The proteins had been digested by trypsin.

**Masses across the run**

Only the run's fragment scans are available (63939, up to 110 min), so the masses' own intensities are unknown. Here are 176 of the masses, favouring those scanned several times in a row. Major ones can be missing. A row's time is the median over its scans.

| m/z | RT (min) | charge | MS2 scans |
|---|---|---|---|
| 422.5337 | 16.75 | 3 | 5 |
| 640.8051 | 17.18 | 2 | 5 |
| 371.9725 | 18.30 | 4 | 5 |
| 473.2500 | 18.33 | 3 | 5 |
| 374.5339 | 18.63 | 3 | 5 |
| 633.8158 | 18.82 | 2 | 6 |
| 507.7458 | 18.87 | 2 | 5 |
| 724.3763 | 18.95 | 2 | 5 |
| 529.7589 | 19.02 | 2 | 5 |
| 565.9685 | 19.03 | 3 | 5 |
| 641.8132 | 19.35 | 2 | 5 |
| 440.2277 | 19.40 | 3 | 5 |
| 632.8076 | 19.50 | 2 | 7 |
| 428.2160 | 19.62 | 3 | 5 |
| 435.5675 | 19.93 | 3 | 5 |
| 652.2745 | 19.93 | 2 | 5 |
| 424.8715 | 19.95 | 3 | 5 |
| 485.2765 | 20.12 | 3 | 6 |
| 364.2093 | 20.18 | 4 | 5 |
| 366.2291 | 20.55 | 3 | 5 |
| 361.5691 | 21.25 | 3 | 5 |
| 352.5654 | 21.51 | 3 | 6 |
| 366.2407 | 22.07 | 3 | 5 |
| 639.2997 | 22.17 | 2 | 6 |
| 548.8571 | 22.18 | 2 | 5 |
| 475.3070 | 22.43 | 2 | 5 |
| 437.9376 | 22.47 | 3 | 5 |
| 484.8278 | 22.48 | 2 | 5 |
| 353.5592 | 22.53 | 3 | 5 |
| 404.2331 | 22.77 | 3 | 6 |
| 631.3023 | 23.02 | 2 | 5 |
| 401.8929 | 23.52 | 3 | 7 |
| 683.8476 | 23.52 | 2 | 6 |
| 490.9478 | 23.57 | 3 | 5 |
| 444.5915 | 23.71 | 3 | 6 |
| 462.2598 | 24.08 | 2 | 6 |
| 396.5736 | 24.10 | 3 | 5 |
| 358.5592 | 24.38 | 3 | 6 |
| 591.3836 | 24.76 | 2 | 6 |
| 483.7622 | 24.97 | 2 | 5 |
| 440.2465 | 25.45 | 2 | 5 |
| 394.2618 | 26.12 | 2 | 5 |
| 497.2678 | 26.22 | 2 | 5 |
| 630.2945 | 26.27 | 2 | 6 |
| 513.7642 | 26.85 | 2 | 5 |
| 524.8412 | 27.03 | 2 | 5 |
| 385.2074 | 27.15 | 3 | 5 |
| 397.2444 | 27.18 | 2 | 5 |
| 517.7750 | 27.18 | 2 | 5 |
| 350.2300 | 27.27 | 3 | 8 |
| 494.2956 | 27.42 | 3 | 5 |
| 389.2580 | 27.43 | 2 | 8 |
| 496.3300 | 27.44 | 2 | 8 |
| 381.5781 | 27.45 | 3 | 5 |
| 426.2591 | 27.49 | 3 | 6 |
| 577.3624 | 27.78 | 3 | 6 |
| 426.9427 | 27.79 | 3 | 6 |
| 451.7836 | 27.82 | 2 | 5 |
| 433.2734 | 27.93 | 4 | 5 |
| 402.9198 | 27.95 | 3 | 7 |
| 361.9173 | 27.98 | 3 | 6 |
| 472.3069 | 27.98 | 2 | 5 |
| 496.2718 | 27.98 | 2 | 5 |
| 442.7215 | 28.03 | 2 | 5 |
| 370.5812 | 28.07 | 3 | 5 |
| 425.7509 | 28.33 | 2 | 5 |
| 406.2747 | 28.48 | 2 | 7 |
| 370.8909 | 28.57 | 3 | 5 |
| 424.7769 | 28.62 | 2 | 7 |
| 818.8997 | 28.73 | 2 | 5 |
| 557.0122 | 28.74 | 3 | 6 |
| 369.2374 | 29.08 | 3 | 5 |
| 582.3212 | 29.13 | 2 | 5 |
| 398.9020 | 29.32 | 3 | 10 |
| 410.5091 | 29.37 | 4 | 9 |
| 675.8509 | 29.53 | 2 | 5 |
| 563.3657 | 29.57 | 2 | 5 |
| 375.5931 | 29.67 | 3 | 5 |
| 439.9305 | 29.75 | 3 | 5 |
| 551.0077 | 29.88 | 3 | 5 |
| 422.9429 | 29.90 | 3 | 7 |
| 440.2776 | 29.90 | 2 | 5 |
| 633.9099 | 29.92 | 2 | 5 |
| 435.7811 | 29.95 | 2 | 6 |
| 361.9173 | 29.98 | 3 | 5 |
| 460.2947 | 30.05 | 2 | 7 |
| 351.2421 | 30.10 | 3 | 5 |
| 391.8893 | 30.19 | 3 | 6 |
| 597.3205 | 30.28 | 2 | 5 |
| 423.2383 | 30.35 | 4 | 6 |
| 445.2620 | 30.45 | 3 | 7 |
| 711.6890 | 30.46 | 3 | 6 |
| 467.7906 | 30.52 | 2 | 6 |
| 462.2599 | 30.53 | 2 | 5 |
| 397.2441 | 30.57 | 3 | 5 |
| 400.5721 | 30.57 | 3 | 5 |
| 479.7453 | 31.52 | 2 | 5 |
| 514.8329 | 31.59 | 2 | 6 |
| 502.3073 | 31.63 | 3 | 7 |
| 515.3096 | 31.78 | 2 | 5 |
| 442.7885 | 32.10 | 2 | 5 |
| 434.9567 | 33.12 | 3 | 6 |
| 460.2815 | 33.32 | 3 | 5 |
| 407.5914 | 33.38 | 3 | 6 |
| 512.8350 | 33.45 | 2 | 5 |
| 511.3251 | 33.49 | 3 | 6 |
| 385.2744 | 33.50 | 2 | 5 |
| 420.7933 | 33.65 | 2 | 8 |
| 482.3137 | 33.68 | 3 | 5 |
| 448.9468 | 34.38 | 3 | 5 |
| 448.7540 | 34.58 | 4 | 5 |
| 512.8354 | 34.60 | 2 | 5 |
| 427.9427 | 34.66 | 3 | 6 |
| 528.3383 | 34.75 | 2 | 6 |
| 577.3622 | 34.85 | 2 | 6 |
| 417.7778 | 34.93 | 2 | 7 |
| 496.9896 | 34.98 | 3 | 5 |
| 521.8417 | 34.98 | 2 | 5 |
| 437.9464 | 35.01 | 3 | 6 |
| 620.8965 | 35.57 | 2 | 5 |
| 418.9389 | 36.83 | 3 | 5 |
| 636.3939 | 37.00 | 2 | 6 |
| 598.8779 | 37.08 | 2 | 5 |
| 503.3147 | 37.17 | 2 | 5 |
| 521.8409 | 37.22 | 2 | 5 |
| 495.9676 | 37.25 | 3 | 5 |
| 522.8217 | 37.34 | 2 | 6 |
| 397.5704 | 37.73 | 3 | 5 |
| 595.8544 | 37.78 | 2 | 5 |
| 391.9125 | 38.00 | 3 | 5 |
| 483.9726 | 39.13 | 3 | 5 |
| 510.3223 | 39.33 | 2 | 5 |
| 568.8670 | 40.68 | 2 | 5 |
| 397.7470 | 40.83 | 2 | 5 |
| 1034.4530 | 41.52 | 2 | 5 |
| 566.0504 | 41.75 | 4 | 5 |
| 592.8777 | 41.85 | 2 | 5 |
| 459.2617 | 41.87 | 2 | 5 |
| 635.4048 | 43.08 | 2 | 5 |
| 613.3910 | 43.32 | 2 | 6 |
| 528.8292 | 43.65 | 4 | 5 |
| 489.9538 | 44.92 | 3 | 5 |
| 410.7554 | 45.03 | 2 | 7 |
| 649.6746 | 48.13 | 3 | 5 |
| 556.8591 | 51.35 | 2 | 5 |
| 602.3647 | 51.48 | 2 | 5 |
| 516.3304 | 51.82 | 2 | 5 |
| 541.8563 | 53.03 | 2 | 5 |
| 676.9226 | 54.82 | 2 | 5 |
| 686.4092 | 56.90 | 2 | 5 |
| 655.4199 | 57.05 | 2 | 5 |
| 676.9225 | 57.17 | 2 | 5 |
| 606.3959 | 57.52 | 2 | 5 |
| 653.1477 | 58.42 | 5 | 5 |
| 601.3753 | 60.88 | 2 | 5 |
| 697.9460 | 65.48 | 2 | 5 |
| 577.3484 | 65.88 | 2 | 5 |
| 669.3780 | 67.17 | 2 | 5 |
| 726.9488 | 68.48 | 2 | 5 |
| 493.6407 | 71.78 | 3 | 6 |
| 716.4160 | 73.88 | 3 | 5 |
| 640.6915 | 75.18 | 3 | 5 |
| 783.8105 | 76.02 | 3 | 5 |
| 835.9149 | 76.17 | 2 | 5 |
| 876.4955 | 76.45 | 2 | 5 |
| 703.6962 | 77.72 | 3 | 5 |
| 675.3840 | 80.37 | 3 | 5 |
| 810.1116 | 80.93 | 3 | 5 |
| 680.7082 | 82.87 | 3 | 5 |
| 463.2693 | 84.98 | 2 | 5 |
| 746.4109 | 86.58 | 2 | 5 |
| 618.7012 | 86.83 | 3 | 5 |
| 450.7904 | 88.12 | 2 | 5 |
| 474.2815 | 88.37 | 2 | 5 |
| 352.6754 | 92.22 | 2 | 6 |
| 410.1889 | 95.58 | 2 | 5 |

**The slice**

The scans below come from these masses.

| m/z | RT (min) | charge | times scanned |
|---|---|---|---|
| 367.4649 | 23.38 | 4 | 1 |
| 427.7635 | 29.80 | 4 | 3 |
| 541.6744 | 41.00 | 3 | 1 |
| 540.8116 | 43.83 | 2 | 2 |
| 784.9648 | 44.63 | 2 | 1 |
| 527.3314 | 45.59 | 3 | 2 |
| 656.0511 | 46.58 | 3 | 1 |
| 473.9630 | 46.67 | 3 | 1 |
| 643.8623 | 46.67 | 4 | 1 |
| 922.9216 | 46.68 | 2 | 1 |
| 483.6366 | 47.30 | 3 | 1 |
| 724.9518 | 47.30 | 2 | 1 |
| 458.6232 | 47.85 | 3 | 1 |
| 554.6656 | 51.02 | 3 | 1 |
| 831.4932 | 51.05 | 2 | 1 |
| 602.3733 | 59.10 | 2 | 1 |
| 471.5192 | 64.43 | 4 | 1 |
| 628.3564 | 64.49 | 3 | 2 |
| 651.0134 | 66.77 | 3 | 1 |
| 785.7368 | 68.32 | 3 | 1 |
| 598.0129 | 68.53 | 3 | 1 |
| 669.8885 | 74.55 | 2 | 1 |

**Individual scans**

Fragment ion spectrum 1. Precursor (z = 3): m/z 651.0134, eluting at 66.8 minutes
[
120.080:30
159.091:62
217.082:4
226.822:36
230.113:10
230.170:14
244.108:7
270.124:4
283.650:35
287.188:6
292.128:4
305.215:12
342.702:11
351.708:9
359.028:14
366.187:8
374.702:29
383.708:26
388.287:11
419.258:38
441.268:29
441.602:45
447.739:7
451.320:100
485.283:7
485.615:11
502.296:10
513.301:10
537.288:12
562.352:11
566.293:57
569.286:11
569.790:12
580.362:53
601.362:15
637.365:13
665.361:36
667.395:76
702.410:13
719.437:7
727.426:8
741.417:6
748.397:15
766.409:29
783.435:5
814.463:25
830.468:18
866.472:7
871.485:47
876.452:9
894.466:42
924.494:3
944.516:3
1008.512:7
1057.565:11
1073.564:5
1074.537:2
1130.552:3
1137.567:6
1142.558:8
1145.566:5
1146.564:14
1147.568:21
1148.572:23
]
Putative peptide: [+304.2071]-NM[+15.9949]VTQWGFSEK[+304.2071], very strong
Labelled peaks: 451.320 is y1+, 580.362 is y2+, 667.395 is y3+, 814.463 is y4+, 871.485 is y5+, 1057.565 is y6+, 419.258 is b1+, 566.293 is b2+, 665.361 is b3+, 766.409 is b4+, 894.466 is b5+, 1137.567 is b7+, 562.352 is y2-H2O+, 502.296 is b2-CH4SO+, 601.362 is b3-CH4SO+, 702.410 is b4-CH4SO+, 748.397 is b4-H2O+, 830.468 is b5-CH4SO+, 876.452 is b5-H2O+, 1073.564 is b7-CH4SO+, 637.365 is a3+, 866.472 is a5+, 217.082 is int(SE), 230.113 is int(TQ), 244.108 is int(WG), 292.128 is int(GFS), 120.080 is immonium F, 159.091 is immonium W, 305.215 is whole tag

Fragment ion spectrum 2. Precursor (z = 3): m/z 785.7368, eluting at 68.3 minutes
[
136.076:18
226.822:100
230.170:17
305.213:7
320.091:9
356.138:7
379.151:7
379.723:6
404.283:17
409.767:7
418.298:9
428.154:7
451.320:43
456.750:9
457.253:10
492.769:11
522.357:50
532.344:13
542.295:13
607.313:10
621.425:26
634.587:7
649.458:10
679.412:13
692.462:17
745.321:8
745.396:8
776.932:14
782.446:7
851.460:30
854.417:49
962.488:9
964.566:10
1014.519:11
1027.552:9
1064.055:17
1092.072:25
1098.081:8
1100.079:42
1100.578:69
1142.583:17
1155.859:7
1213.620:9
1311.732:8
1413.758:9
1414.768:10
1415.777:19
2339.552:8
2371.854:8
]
Putative peptide: [+304.2071]-VQFGDYQAN[+0.9840]GM[+15.9949]MAVAK[+304.2071], strong
Labelled peaks: 451.320 is y1+, 522.357 is y2+, 621.425 is y3+, 692.462 is y4+, 1027.552 is y7+, 607.313 is y9++, 404.283 is b1+, 532.344 is b2+, 679.412 is b3+, 851.460 is b5+, 1014.519 is b6+, 1142.583 is b7+, 1213.620 is b8+, 320.091 is int(N[+0.9840]GM[+15.9949]), 136.076 is immonium Y, 305.213 is whole tag

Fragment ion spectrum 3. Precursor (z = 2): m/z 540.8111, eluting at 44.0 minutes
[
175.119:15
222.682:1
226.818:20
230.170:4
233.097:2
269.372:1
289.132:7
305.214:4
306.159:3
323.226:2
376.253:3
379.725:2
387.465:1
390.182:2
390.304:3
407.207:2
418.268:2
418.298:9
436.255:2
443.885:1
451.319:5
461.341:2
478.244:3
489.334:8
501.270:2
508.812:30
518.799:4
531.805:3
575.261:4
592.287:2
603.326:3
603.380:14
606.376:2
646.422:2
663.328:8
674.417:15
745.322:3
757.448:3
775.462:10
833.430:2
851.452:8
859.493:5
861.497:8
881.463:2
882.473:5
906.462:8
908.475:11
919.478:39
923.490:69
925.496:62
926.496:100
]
Putative peptide: [+304.2071]-LANATMR, very strong
Labelled peaks: 175.119 is y1+, 306.159 is y2+, 407.207 is y3+, 478.244 is y4+, 592.287 is y5+, 663.328 is y6+, 418.298 is b1+, 489.334 is b2+, 603.380 is b3+, 674.417 is b4+, 775.462 is b5+, 289.132 is y2-NH3+, 390.182 is y3-NH3+, 575.261 is y5-NH3+, 757.448 is b5-H2O+, 390.304 is a1+, 461.341 is a2+, 646.422 is a4+, 531.805 is precursor-H2O++, 305.214 is whole tag

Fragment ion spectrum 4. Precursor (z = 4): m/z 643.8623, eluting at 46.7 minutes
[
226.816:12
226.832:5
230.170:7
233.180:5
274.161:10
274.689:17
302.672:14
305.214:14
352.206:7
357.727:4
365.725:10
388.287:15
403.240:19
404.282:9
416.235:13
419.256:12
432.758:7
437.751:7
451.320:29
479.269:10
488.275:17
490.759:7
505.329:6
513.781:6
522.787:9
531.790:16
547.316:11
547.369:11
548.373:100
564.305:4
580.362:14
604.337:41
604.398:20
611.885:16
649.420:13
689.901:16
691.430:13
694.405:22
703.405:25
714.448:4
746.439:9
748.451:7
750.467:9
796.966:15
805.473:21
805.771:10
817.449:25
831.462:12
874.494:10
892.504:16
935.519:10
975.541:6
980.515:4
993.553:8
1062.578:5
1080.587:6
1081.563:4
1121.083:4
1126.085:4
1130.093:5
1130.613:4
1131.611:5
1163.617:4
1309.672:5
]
Putative peptide: [+304.2071]-NQGVNYTLDK[+304.2071]HNEK[+304.2071], very strong
Labelled peaks: 451.320 is y1+, 580.362 is y2+, 694.405 is y3+, 831.462 is y4+, 416.235 is y4++, 689.901 is y6++, 746.439 is y7++, 796.966 is y8++, 935.519 is y10++, 419.256 is b1+, 547.316 is b2+, 604.337 is b3+, 703.405 is b4+, 817.449 is b5+, 980.515 is b6+, 1081.563 is b7+, 1309.672 is b9+, 305.214 is whole tag

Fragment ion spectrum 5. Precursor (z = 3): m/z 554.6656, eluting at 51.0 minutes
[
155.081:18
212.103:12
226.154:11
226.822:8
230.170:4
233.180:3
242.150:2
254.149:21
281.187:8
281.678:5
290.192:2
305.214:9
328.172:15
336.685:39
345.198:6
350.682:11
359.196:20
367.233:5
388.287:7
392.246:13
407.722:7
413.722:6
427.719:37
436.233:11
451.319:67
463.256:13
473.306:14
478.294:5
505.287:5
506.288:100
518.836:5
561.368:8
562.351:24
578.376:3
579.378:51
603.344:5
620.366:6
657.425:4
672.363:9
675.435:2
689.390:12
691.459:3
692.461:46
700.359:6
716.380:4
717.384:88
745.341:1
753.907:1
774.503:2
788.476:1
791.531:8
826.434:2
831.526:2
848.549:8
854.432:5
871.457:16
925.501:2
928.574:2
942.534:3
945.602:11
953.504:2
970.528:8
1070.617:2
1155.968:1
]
Putative peptide: [+304.2071]-SNPNPGVLQK[+304.2071], very strong
Labelled peaks: 451.319 is y1+, 579.378 is y2+, 290.192 is y2++, 692.461 is y3+, 791.531 is y4+, 848.549 is y5+, 945.602 is y6+, 473.306 is y6++, 392.246 is b1+, 506.288 is b2+, 603.344 is b3+, 717.384 is b4+, 871.457 is b6+, 970.528 is b7+, 561.368 is y2-H2O+, 562.351 is y2-NH3+, 281.678 is y2-NH3++, 675.435 is y3-NH3+, 774.503 is y4-NH3+, 831.526 is y5-NH3+, 928.574 is y6-NH3+, 700.359 is b4-NH3+, 854.432 is b6-NH3+, 953.504 is b7-NH3+, 478.294 is a2+, 689.390 is a4+, 942.534 is a7+, 155.081 is int(PG), 212.103 is int(NP), 242.150 is int(LQ), 254.149 is int(PGV), 367.233 is int(PGVL), 305.214 is whole tag

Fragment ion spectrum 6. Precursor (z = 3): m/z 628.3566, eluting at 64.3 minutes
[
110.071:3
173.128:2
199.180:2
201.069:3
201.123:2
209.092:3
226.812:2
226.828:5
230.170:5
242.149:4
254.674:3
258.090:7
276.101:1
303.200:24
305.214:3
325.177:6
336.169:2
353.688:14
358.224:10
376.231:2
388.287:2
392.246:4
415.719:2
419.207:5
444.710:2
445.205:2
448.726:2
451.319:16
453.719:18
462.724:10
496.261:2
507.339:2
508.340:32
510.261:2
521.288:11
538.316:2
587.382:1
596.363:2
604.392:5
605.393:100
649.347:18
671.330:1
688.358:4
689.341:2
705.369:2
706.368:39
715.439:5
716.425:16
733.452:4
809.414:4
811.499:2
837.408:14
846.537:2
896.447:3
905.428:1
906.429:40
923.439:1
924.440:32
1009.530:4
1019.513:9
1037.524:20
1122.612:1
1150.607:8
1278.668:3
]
Putative peptide: [+304.2071]-SEQGMSLLQPGK[+304.2071], very strong
Labelled peaks: 451.319 is y1+, 508.340 is y2+, 254.674 is y2++, 605.393 is y3+, 303.200 is y3++, 733.452 is y4+, 846.537 is y5+, 392.246 is b1+, 521.288 is b2+, 649.347 is b3+, 706.368 is b4+, 837.408 is b5+, 924.440 is b6+, 1037.524 is b7+, 1150.607 is b8+, 1278.668 is b9+, 587.382 is y3-H2O+, 715.439 is y4-H2O+, 716.425 is y4-NH3+, 688.358 is b4-H2O+, 689.341 is b4-NH3+, 906.429 is b6-H2O+, 1019.513 is b7-H2O+, 809.414 is a5+, 896.447 is a6+, 1009.530 is a7+, 1122.612 is a8+, 173.128 is int(SL-CO), 201.123 is int(SL), 242.149 is int(LQ), 258.090 is int(GMS-H2O), 276.101 is int(GMS), 305.214 is whole tag

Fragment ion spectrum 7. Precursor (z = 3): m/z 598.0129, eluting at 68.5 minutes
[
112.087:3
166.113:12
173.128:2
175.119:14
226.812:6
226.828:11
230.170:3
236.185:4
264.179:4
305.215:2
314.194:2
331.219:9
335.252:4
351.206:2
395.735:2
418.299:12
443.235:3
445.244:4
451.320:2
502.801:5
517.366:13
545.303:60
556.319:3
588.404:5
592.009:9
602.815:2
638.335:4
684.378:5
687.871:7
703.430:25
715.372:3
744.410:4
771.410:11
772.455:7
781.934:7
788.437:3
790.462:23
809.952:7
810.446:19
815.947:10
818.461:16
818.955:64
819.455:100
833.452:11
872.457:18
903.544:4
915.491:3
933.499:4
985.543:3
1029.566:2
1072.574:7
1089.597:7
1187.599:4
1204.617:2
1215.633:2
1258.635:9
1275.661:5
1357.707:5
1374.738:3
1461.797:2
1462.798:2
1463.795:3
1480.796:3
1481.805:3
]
Putative peptide: [+304.2071]-LVADSITSQLERR, very strong
Labelled peaks: 175.119 is y1+, 331.219 is y2+, 166.113 is y2++, 351.206 is y5++, 788.437 is y6+, 445.244 is y7++, 1089.597 is y9+, 545.303 is y9++, 1204.617 is y10+, 602.815 is y10++, 1275.661 is y11+, 638.335 is y11++, 1374.738 is y12+, 687.871 is y12++, 418.299 is b1+, 517.366 is b2+, 588.404 is b3+, 703.430 is b4+, 790.462 is b5+, 903.544 is b6+, 1461.797 is b11+, 314.194 is y2-NH3+, 443.235 is y3-NH3+, 556.319 is y4-NH3+, 684.378 is y5-NH3+, 771.410 is y6-NH3+, 872.457 is y7-NH3+, 985.543 is y8-NH3+, 1072.574 is y9-NH3+, 1187.599 is y10-NH3+, 1258.635 is y11-NH3+, 1357.707 is y12-NH3+, 772.455 is b5-H2O+, 592.009 is precursor-H2O+++, 112.087 is immonium R-NH3, 305.215 is whole tag, 1462.798 is b11+ isotope, 1463.795 is b11+ 2nd isotope

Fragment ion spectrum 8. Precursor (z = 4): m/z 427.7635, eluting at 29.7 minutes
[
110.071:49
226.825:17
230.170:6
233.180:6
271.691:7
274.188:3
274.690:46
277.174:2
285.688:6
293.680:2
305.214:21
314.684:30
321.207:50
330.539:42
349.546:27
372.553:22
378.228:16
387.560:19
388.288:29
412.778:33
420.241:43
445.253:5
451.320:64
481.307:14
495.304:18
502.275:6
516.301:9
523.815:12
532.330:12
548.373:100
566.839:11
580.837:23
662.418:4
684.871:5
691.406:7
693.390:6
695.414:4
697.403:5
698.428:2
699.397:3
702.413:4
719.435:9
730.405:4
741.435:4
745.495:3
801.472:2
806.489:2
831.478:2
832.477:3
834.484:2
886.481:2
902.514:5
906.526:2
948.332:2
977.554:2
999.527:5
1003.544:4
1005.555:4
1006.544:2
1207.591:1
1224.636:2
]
Putative peptide: [+304.2071]-DK[+304.2071]HGNPK[+304.2071], strong
Labelled peaks: 451.320 is y1+, 548.373 is y2+, 274.690 is y2++, 662.418 is y3+, 719.435 is y4+, 420.241 is b1+, 495.304 is b3++, 330.539 is b3+++, 523.815 is b4++, 349.546 is b4+++, 580.837 is b5++, 387.560 is b5+++, 702.413 is y4-NH3+, 741.435 is int(K[+304.2071]HGN), 110.071 is immonium H, 305.214 is whole tag

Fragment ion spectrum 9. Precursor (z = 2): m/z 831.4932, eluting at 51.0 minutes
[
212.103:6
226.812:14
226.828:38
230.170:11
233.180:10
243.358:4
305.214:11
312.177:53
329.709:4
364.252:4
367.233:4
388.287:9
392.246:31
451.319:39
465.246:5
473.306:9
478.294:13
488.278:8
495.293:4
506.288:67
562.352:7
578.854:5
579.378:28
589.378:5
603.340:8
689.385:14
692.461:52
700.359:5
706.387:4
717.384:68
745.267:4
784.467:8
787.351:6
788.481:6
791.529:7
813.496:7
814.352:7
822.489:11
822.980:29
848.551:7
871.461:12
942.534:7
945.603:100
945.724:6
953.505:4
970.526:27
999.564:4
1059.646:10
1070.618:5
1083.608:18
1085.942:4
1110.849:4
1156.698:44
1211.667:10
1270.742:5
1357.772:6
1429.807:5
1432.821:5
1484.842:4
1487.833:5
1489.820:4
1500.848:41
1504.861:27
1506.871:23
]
Same neutral mass as scan 5, in a different charge state and at about the same time. Shared peaks include scan 5's b7+, y1+, y2+, y3+, y4+, y5+, y6+ and y6++.
Putative peptide: [+304.2071]-SNPNPGVLQK[+304.2071], very strong
Labelled peaks: 451.319 is y1+, 579.378 is y2+, 692.461 is y3+, 791.529 is y4+, 848.551 is y5+, 945.603 is y6+, 473.306 is y6++, 1059.646 is y7+, 1156.698 is y8+, 578.854 is y8++, 1270.742 is y9+, 392.246 is b1+, 506.288 is b2+, 603.340 is b3+, 717.384 is b4+, 871.461 is b6+, 970.526 is b7+, 1083.608 is b8+, 1211.667 is b9+, 562.352 is y2-NH3+, 488.278 is b2-H2O+, 700.359 is b4-NH3+, 953.505 is b7-NH3+, 364.252 is a1+, 478.294 is a2+, 689.385 is a4+, 942.534 is a7+, 822.489 is precursor-H2O++, 822.980 is precursor-NH3++, 212.103 is int(NP), 367.233 is int(PGVL), 465.246 is int(PNPGV), 495.293 is int(PGVLQ), 305.214 is whole tag

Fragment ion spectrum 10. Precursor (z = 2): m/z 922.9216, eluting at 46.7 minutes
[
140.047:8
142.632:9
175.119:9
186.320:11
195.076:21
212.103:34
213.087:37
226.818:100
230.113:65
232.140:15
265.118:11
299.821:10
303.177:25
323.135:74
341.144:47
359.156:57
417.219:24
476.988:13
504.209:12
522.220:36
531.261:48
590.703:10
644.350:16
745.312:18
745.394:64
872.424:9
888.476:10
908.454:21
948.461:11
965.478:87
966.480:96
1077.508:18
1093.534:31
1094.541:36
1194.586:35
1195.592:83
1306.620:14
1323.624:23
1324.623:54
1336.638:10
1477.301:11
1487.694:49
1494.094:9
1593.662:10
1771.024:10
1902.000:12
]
Putative peptide: [+42.0106]-STQYETQGYTINNAGR, very strong
Labelled peaks: 175.119 is y1+, 232.140 is y2+, 303.177 is y3+, 417.219 is y4+, 531.261 is y5+, 644.350 is y6+, 745.394 is y7+, 908.454 is y8+, 965.478 is y9+, 1093.534 is y10+, 1194.586 is y11+, 1323.624 is y12+, 359.156 is b3+, 522.220 is b4+, 948.461 is y9-NH3+, 213.087 is b2-H2O+, 341.144 is b3-H2O+, 504.209 is b4-H2O+, 212.103 is int(TQ-H2O), 230.113 is int(TQ), 265.118 is int(YT), 966.480 is y9+ isotope, 1094.541 is y10+ isotope

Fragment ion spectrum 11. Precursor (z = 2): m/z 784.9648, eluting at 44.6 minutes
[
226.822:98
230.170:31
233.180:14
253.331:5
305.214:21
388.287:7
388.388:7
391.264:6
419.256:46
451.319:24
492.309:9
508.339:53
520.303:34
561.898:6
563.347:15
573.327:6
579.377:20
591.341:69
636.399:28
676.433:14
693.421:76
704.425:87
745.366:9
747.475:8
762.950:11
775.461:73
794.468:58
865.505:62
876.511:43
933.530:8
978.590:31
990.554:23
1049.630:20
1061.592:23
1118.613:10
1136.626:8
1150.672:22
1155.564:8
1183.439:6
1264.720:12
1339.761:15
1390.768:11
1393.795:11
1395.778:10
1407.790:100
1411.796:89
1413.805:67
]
Putative peptide: [+304.2071]-NTALATGGAGK[+304.2071], very strong
Labelled peaks: 451.319 is y1+, 508.339 is y2+, 579.377 is y3+, 636.399 is y4+, 693.421 is y5+, 794.468 is y6+, 865.505 is y7+, 978.590 is y8+, 1049.630 is y9+, 1150.672 is y10+, 419.256 is b1+, 520.303 is b2+, 591.341 is b3+, 704.425 is b4+, 775.461 is b5+, 876.511 is b6+, 933.530 is b7+, 990.554 is b8+, 1061.592 is b9+, 1118.613 is b10+, 573.327 is b3-H2O+, 391.264 is a1+, 492.309 is a2+, 563.347 is a3+, 676.433 is a4+, 305.214 is whole tag

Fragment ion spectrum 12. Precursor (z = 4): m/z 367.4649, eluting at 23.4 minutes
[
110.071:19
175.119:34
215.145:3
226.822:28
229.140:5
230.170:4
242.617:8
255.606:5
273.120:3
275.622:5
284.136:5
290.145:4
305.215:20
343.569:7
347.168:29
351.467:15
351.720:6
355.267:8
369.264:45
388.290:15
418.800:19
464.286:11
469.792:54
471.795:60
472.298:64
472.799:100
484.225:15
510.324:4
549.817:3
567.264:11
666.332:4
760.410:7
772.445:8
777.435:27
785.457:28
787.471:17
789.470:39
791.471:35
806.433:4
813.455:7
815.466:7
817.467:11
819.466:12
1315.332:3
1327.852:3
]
Putative peptide: [+304.2071]-K[+304.2071]VM[+15.9949]HGDR, very strong
Labelled peaks: 175.119 is y1+, 290.145 is y2+, 347.168 is y3+, 484.225 is y4+, 242.617 is y4++, 369.264 is b1++, 418.800 is b2++, 273.120 is y2-NH3+, 567.264 is y5-CH4SO+, 666.332 is y6-CH4SO+, 351.467 is precursor-CH4SO++++, 110.071 is immonium H, 305.215 is whole tag, 351.720 is precursor-CH4SO++++ isotope

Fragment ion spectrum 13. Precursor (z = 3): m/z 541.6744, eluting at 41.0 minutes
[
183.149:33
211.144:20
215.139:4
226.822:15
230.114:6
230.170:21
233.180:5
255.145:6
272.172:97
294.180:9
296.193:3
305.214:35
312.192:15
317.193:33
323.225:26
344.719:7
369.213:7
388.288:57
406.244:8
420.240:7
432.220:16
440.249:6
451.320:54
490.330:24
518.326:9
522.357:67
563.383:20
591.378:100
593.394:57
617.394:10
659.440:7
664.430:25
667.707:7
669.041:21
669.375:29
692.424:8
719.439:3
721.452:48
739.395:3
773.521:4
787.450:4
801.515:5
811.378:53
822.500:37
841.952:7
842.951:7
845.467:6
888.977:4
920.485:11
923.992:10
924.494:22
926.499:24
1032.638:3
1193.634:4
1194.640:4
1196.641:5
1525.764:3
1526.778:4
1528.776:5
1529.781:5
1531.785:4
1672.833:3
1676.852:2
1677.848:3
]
Putative peptide: TGK[+304.2071]PLTGAAAK[+304.2071], very strong
Labelled peaks: 451.320 is y1+, 522.357 is y2+, 593.394 is y3+, 664.430 is y4+, 721.452 is y5+, 822.500 is y6+, 1032.638 is y8+, 591.378 is b3+, 296.193 is b3++, 344.719 is b4++, 801.515 is b5+, 563.383 is a3+, 773.521 is a5+, 230.114 is int(TGA), 294.180 is int(PLT-H2O), 312.192 is int(PLT), 369.213 is int(PLTG), 440.249 is int(PLTGA), 305.214 is whole tag

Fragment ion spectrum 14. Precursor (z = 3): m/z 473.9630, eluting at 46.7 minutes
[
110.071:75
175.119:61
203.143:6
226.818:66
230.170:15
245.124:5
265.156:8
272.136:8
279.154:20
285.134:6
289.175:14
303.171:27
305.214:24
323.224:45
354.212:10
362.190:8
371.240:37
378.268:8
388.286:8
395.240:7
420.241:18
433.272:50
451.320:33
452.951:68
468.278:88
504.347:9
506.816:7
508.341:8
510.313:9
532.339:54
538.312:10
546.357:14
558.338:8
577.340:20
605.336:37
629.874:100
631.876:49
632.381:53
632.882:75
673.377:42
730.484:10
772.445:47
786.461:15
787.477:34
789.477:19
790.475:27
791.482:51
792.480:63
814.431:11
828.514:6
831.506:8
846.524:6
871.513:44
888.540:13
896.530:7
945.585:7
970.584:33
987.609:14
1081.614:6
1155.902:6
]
Putative peptide: [+304.2071]-QVVVYRPVR, strong
Labelled peaks: 175.119 is y1+, 371.240 is y3+, 789.477 is y6+, 395.240 is y6++, 888.540 is y7+, 987.609 is y8+, 433.272 is b1+, 532.339 is b2+, 730.484 is b4+, 354.212 is y3-NH3+, 510.313 is y4-NH3+, 673.377 is y5-NH3+, 772.445 is y6-NH3+, 871.513 is y7-NH3+, 970.584 is y8-NH3+, 504.347 is a2+, 305.214 is whole tag

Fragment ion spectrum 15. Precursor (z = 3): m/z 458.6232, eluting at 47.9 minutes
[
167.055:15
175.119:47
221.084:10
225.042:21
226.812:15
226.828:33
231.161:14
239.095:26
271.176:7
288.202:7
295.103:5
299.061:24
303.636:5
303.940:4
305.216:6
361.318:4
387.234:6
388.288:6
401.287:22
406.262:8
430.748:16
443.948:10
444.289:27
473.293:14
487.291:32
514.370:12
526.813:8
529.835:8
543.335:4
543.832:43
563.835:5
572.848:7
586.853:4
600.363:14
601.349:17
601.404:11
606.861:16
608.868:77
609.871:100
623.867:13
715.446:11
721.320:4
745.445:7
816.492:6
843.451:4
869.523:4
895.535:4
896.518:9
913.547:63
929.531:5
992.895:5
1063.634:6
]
Putative peptide: [+304.2071]-RPTNSILLR, very strong
Labelled peaks: 175.119 is y1+, 288.202 is y2+, 401.287 is y3+, 514.370 is y4+, 601.404 is y5+, 715.446 is y6+, 816.492 is y7+, 913.547 is y8+, 231.161 is b1++, 387.234 is b4++, 430.748 is b5++, 487.291 is b6++, 543.832 is b7++, 271.176 is y2-NH3+, 895.535 is y8-H2O+, 896.518 is y8-NH3+, 305.216 is whole tag

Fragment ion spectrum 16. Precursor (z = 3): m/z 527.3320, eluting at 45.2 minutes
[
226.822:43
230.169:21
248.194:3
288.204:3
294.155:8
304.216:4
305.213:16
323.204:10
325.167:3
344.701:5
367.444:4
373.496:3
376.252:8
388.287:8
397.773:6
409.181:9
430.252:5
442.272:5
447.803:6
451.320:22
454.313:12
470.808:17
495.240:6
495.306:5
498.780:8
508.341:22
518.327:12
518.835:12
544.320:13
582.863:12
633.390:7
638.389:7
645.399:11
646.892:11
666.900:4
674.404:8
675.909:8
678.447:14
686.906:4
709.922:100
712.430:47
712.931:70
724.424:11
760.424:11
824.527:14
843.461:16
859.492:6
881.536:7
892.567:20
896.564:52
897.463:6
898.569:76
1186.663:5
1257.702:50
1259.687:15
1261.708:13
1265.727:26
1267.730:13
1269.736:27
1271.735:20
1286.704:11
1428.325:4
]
Putative peptide: [+304.2071]-K[+304.2071]GIEQQLR, moderate
Labelled peaks: 288.204 is y2+, 544.320 is y4+, 843.461 is y7+, 397.773 is b2++, 454.313 is b3++, 518.835 is b4++, 582.863 is b5++, 646.892 is b6++, 638.389 is b6-NH3++, 305.213 is whole tag

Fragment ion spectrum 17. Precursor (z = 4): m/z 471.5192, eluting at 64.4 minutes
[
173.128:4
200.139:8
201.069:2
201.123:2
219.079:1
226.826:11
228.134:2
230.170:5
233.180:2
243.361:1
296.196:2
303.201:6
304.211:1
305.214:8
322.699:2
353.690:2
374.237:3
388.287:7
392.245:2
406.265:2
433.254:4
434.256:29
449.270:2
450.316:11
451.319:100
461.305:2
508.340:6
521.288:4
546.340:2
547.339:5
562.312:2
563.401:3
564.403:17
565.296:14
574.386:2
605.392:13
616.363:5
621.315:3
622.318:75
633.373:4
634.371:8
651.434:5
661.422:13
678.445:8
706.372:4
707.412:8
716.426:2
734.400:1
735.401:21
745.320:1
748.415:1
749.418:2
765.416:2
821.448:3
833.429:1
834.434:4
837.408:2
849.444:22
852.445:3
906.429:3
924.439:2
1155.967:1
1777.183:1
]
The same neutral mass as scan 6, at another charge and at about the same time. Recurring here: scan 6's b2+, b4+, b5+, b6+, y1+, y2+, y3+ and y3++.
Putative peptide: [+304.2071]-SEQGMSLLQPGK[+304.2071], very strong
Labelled peaks: 451.319 is y1+, 508.340 is y2+, 605.392 is y3+, 303.201 is y3++, 392.245 is b1+, 521.288 is b2+, 706.372 is b4+, 837.408 is b5+, 924.439 is b6+, 716.426 is y4-NH3+, 906.429 is b6-H2O+, 305.214 is whole tag
Likely interfering peptide: [+304.2071]-EMGLNIK[+304.2071] (3+), giving 564.403 is y2+, 565.296 is b2+, 622.318 is b3+, 678.445 is y3+, 735.401 is b4+, 849.444 is b5+

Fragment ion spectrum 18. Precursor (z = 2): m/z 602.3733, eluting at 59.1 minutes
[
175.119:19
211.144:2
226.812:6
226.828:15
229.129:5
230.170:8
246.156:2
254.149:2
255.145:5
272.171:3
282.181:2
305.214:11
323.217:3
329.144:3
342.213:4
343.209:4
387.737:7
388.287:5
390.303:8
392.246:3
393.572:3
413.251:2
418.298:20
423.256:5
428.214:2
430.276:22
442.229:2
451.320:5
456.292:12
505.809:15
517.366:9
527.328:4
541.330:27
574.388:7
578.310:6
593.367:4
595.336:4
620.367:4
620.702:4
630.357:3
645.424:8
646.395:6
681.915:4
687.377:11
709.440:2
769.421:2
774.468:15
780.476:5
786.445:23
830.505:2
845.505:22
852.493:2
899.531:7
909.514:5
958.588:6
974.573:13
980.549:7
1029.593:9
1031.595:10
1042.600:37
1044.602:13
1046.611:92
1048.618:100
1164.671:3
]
Putative peptide: [+304.2071]-IVGAEALAR, very strong
Labelled peaks: 175.119 is y1+, 246.156 is y2+, 430.276 is y4+, 630.357 is y6+, 687.377 is y7+, 786.445 is y8+, 418.298 is b1+, 517.366 is b2+, 574.388 is b3+, 645.424 is b4+, 774.468 is b5+, 845.505 is b6+, 958.588 is b7+, 229.129 is y2-NH3+, 342.213 is y3-NH3+, 413.251 is y4-NH3+, 769.421 is y8-NH3+, 390.303 is a1+, 593.367 is precursor-H2O++, 329.144 is int(GAEA), 305.214 is whole tag

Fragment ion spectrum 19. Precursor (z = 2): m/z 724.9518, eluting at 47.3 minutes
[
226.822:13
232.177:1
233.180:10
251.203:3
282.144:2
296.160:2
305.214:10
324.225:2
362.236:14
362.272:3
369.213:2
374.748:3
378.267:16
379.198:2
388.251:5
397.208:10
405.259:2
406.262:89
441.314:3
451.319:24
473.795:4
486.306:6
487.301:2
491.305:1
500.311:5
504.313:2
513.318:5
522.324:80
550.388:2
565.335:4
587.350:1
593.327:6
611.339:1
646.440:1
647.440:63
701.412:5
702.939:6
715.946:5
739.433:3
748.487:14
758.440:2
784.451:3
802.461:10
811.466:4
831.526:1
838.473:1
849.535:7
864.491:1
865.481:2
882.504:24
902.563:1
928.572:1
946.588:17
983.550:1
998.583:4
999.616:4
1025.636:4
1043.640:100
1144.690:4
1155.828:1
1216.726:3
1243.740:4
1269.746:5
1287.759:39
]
Putative peptide: [+304.2071]-TPPTTPVK[+304.2071], very strong
Labelled peaks: 451.319 is y1+, 550.388 is y2+, 647.440 is y3+, 748.487 is y4+, 374.748 is y4++, 849.535 is y5+, 946.588 is y6+, 473.795 is y6++, 1043.640 is y7+, 522.324 is y7++, 406.262 is b1+, 701.412 is b4+, 802.461 is b5+, 998.583 is b7+, 831.526 is y5-H2O+, 928.572 is y6-H2O+, 1025.636 is y7-H2O+, 513.318 is y7-H2O++, 784.451 is b5-H2O+, 378.267 is a1+, 715.946 is precursor-H2O++, 296.160 is int(PPT), 397.208 is int(PPTT), 593.327 is int(PPTTPV), 305.214 is whole tag

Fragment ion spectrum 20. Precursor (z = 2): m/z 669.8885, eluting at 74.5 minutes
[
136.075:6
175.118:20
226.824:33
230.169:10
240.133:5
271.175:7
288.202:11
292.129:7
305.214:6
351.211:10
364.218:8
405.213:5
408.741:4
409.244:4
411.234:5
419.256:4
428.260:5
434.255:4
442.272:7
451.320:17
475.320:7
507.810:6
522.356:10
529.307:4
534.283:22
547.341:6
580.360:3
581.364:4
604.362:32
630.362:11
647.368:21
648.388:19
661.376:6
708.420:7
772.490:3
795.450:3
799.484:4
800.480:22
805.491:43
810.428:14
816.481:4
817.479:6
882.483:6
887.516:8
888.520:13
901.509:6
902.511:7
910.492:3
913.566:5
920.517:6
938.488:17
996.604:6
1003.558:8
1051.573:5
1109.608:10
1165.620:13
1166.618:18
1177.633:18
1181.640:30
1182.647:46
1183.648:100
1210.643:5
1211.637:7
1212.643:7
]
Putative peptide: [+304.2071]-NDIYQLLR, very strong
Labelled peaks: 175.118 is y1+, 288.202 is y2+, 805.491 is y6+, 920.517 is y7+, 419.256 is b1+, 534.283 is b2+, 647.368 is b3+, 810.428 is b4+, 938.488 is b5+, 1051.573 is b6+, 271.175 is y2-NH3+, 902.511 is y7-H2O+, 910.492 is a5+, 661.376 is precursor-NH3++, 405.213 is int(IYQ), 136.075 is immonium Y, 305.214 is whole tag
Likely interfering peptide: [+304.2071]-GIEPVITLSSGEAK[+304.2071] (3+), giving 451.320 is y1+, 475.320 is b2+, 522.356 is y2+, 604.362 is b3+, 708.420 is y4+, 795.450 is y5+, 800.480 is b5+, 882.483 is y6+, 913.566 is b6+

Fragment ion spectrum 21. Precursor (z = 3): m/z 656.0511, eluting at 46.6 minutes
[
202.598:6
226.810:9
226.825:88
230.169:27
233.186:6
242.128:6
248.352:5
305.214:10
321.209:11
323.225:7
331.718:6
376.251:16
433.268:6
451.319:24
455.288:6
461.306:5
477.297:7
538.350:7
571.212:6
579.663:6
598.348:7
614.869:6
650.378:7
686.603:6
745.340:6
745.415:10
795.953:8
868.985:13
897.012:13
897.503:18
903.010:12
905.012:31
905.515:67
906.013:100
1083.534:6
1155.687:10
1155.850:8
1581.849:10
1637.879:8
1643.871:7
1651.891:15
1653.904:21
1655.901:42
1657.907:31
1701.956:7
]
Putative peptide: [+304.2071]-ATFNSEEK[+304.2071]K[+304.2071], moderate
Labelled peaks: 451.319 is y1+, 614.869 is y5++, 745.415 is y7++, 795.953 is y8++, 376.251 is b1+, 477.297 is b2+, 1083.534 is b7+, 650.378 is precursor-NH3+++, 305.214 is whole tag

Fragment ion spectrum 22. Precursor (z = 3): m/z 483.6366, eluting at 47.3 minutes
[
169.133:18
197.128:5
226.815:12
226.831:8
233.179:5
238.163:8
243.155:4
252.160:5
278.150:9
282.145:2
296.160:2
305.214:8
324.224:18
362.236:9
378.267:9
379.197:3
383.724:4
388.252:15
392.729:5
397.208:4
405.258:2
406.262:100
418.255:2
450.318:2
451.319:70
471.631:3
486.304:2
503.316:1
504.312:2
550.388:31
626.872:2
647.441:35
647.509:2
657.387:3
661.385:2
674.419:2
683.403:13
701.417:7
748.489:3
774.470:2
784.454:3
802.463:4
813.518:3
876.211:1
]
The same neutral mass as scan 19, in a different charge state and at about the same time. The peaks in common include that scan's b1+, b4+, b5+, y1+, y2+, y3+ and y4+.
Putative peptide: [+304.2071]-TPPTTPVK[+304.2071], very strong
Labelled peaks: 451.319 is y1+, 550.388 is y2+, 647.441 is y3+, 324.224 is y3++, 748.489 is y4+, 406.262 is b1+, 503.316 is b2+, 701.417 is b4+, 802.463 is b5+, 683.403 is b4-H2O+, 784.454 is b5-H2O+, 378.267 is a1+, 774.470 is a5+, 169.133 is int(PV-CO), 197.128 is int(PV), 278.150 is int(PPT-H2O), 296.160 is int(PPT), 397.208 is int(PPTT), 305.214 is whole tag

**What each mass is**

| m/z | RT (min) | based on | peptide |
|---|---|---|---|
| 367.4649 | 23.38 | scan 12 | [+304.2071]-K[+304.2071]VM[+15.9949]HGDR |
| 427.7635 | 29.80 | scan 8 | [+304.2071]-DK[+304.2071]HGNPK[+304.2071] |
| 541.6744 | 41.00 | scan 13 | TGK[+304.2071]PLTGAAAK[+304.2071] |
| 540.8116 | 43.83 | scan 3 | [+304.2071]-LANATMR |
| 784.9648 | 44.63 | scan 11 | [+304.2071]-NTALATGGAGK[+304.2071] |
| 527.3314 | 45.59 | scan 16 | [+304.2071]-K[+304.2071]GIEQQLR (uncertain) |
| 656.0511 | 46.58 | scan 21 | [+304.2071]-ATFNSEEK[+304.2071]K[+304.2071] (uncertain) |
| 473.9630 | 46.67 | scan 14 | [+304.2071]-QVVVYRPVR |
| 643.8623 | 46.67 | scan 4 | [+304.2071]-NQGVNYTLDK[+304.2071]HNEK[+304.2071] |
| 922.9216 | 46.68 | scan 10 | [+42.0106]-STQYETQGYTINNAGR |
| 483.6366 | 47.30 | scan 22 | [+304.2071]-TPPTTPVK[+304.2071] |
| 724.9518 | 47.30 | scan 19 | [+304.2071]-TPPTTPVK[+304.2071] |
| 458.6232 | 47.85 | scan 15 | [+304.2071]-RPTNSILLR |
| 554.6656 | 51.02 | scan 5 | [+304.2071]-SNPNPGVLQK[+304.2071] |
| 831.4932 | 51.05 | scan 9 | [+304.2071]-SNPNPGVLQK[+304.2071] |
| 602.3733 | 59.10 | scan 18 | [+304.2071]-IVGAEALAR |
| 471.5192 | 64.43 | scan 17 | [+304.2071]-SEQGMSLLQPGK[+304.2071] |
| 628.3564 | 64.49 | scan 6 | [+304.2071]-SEQGMSLLQPGK[+304.2071] |
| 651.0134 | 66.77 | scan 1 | [+304.2071]-NM[+15.9949]VTQWGFSEK[+304.2071] |
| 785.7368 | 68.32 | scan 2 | [+304.2071]-VQFGDYQAN[+0.9840]GM[+15.9949]MAVAK[+304.2071] |
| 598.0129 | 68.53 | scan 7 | [+304.2071]-LVADSITSQLERR |
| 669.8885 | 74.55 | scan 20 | [+304.2071]-NDIYQLLR |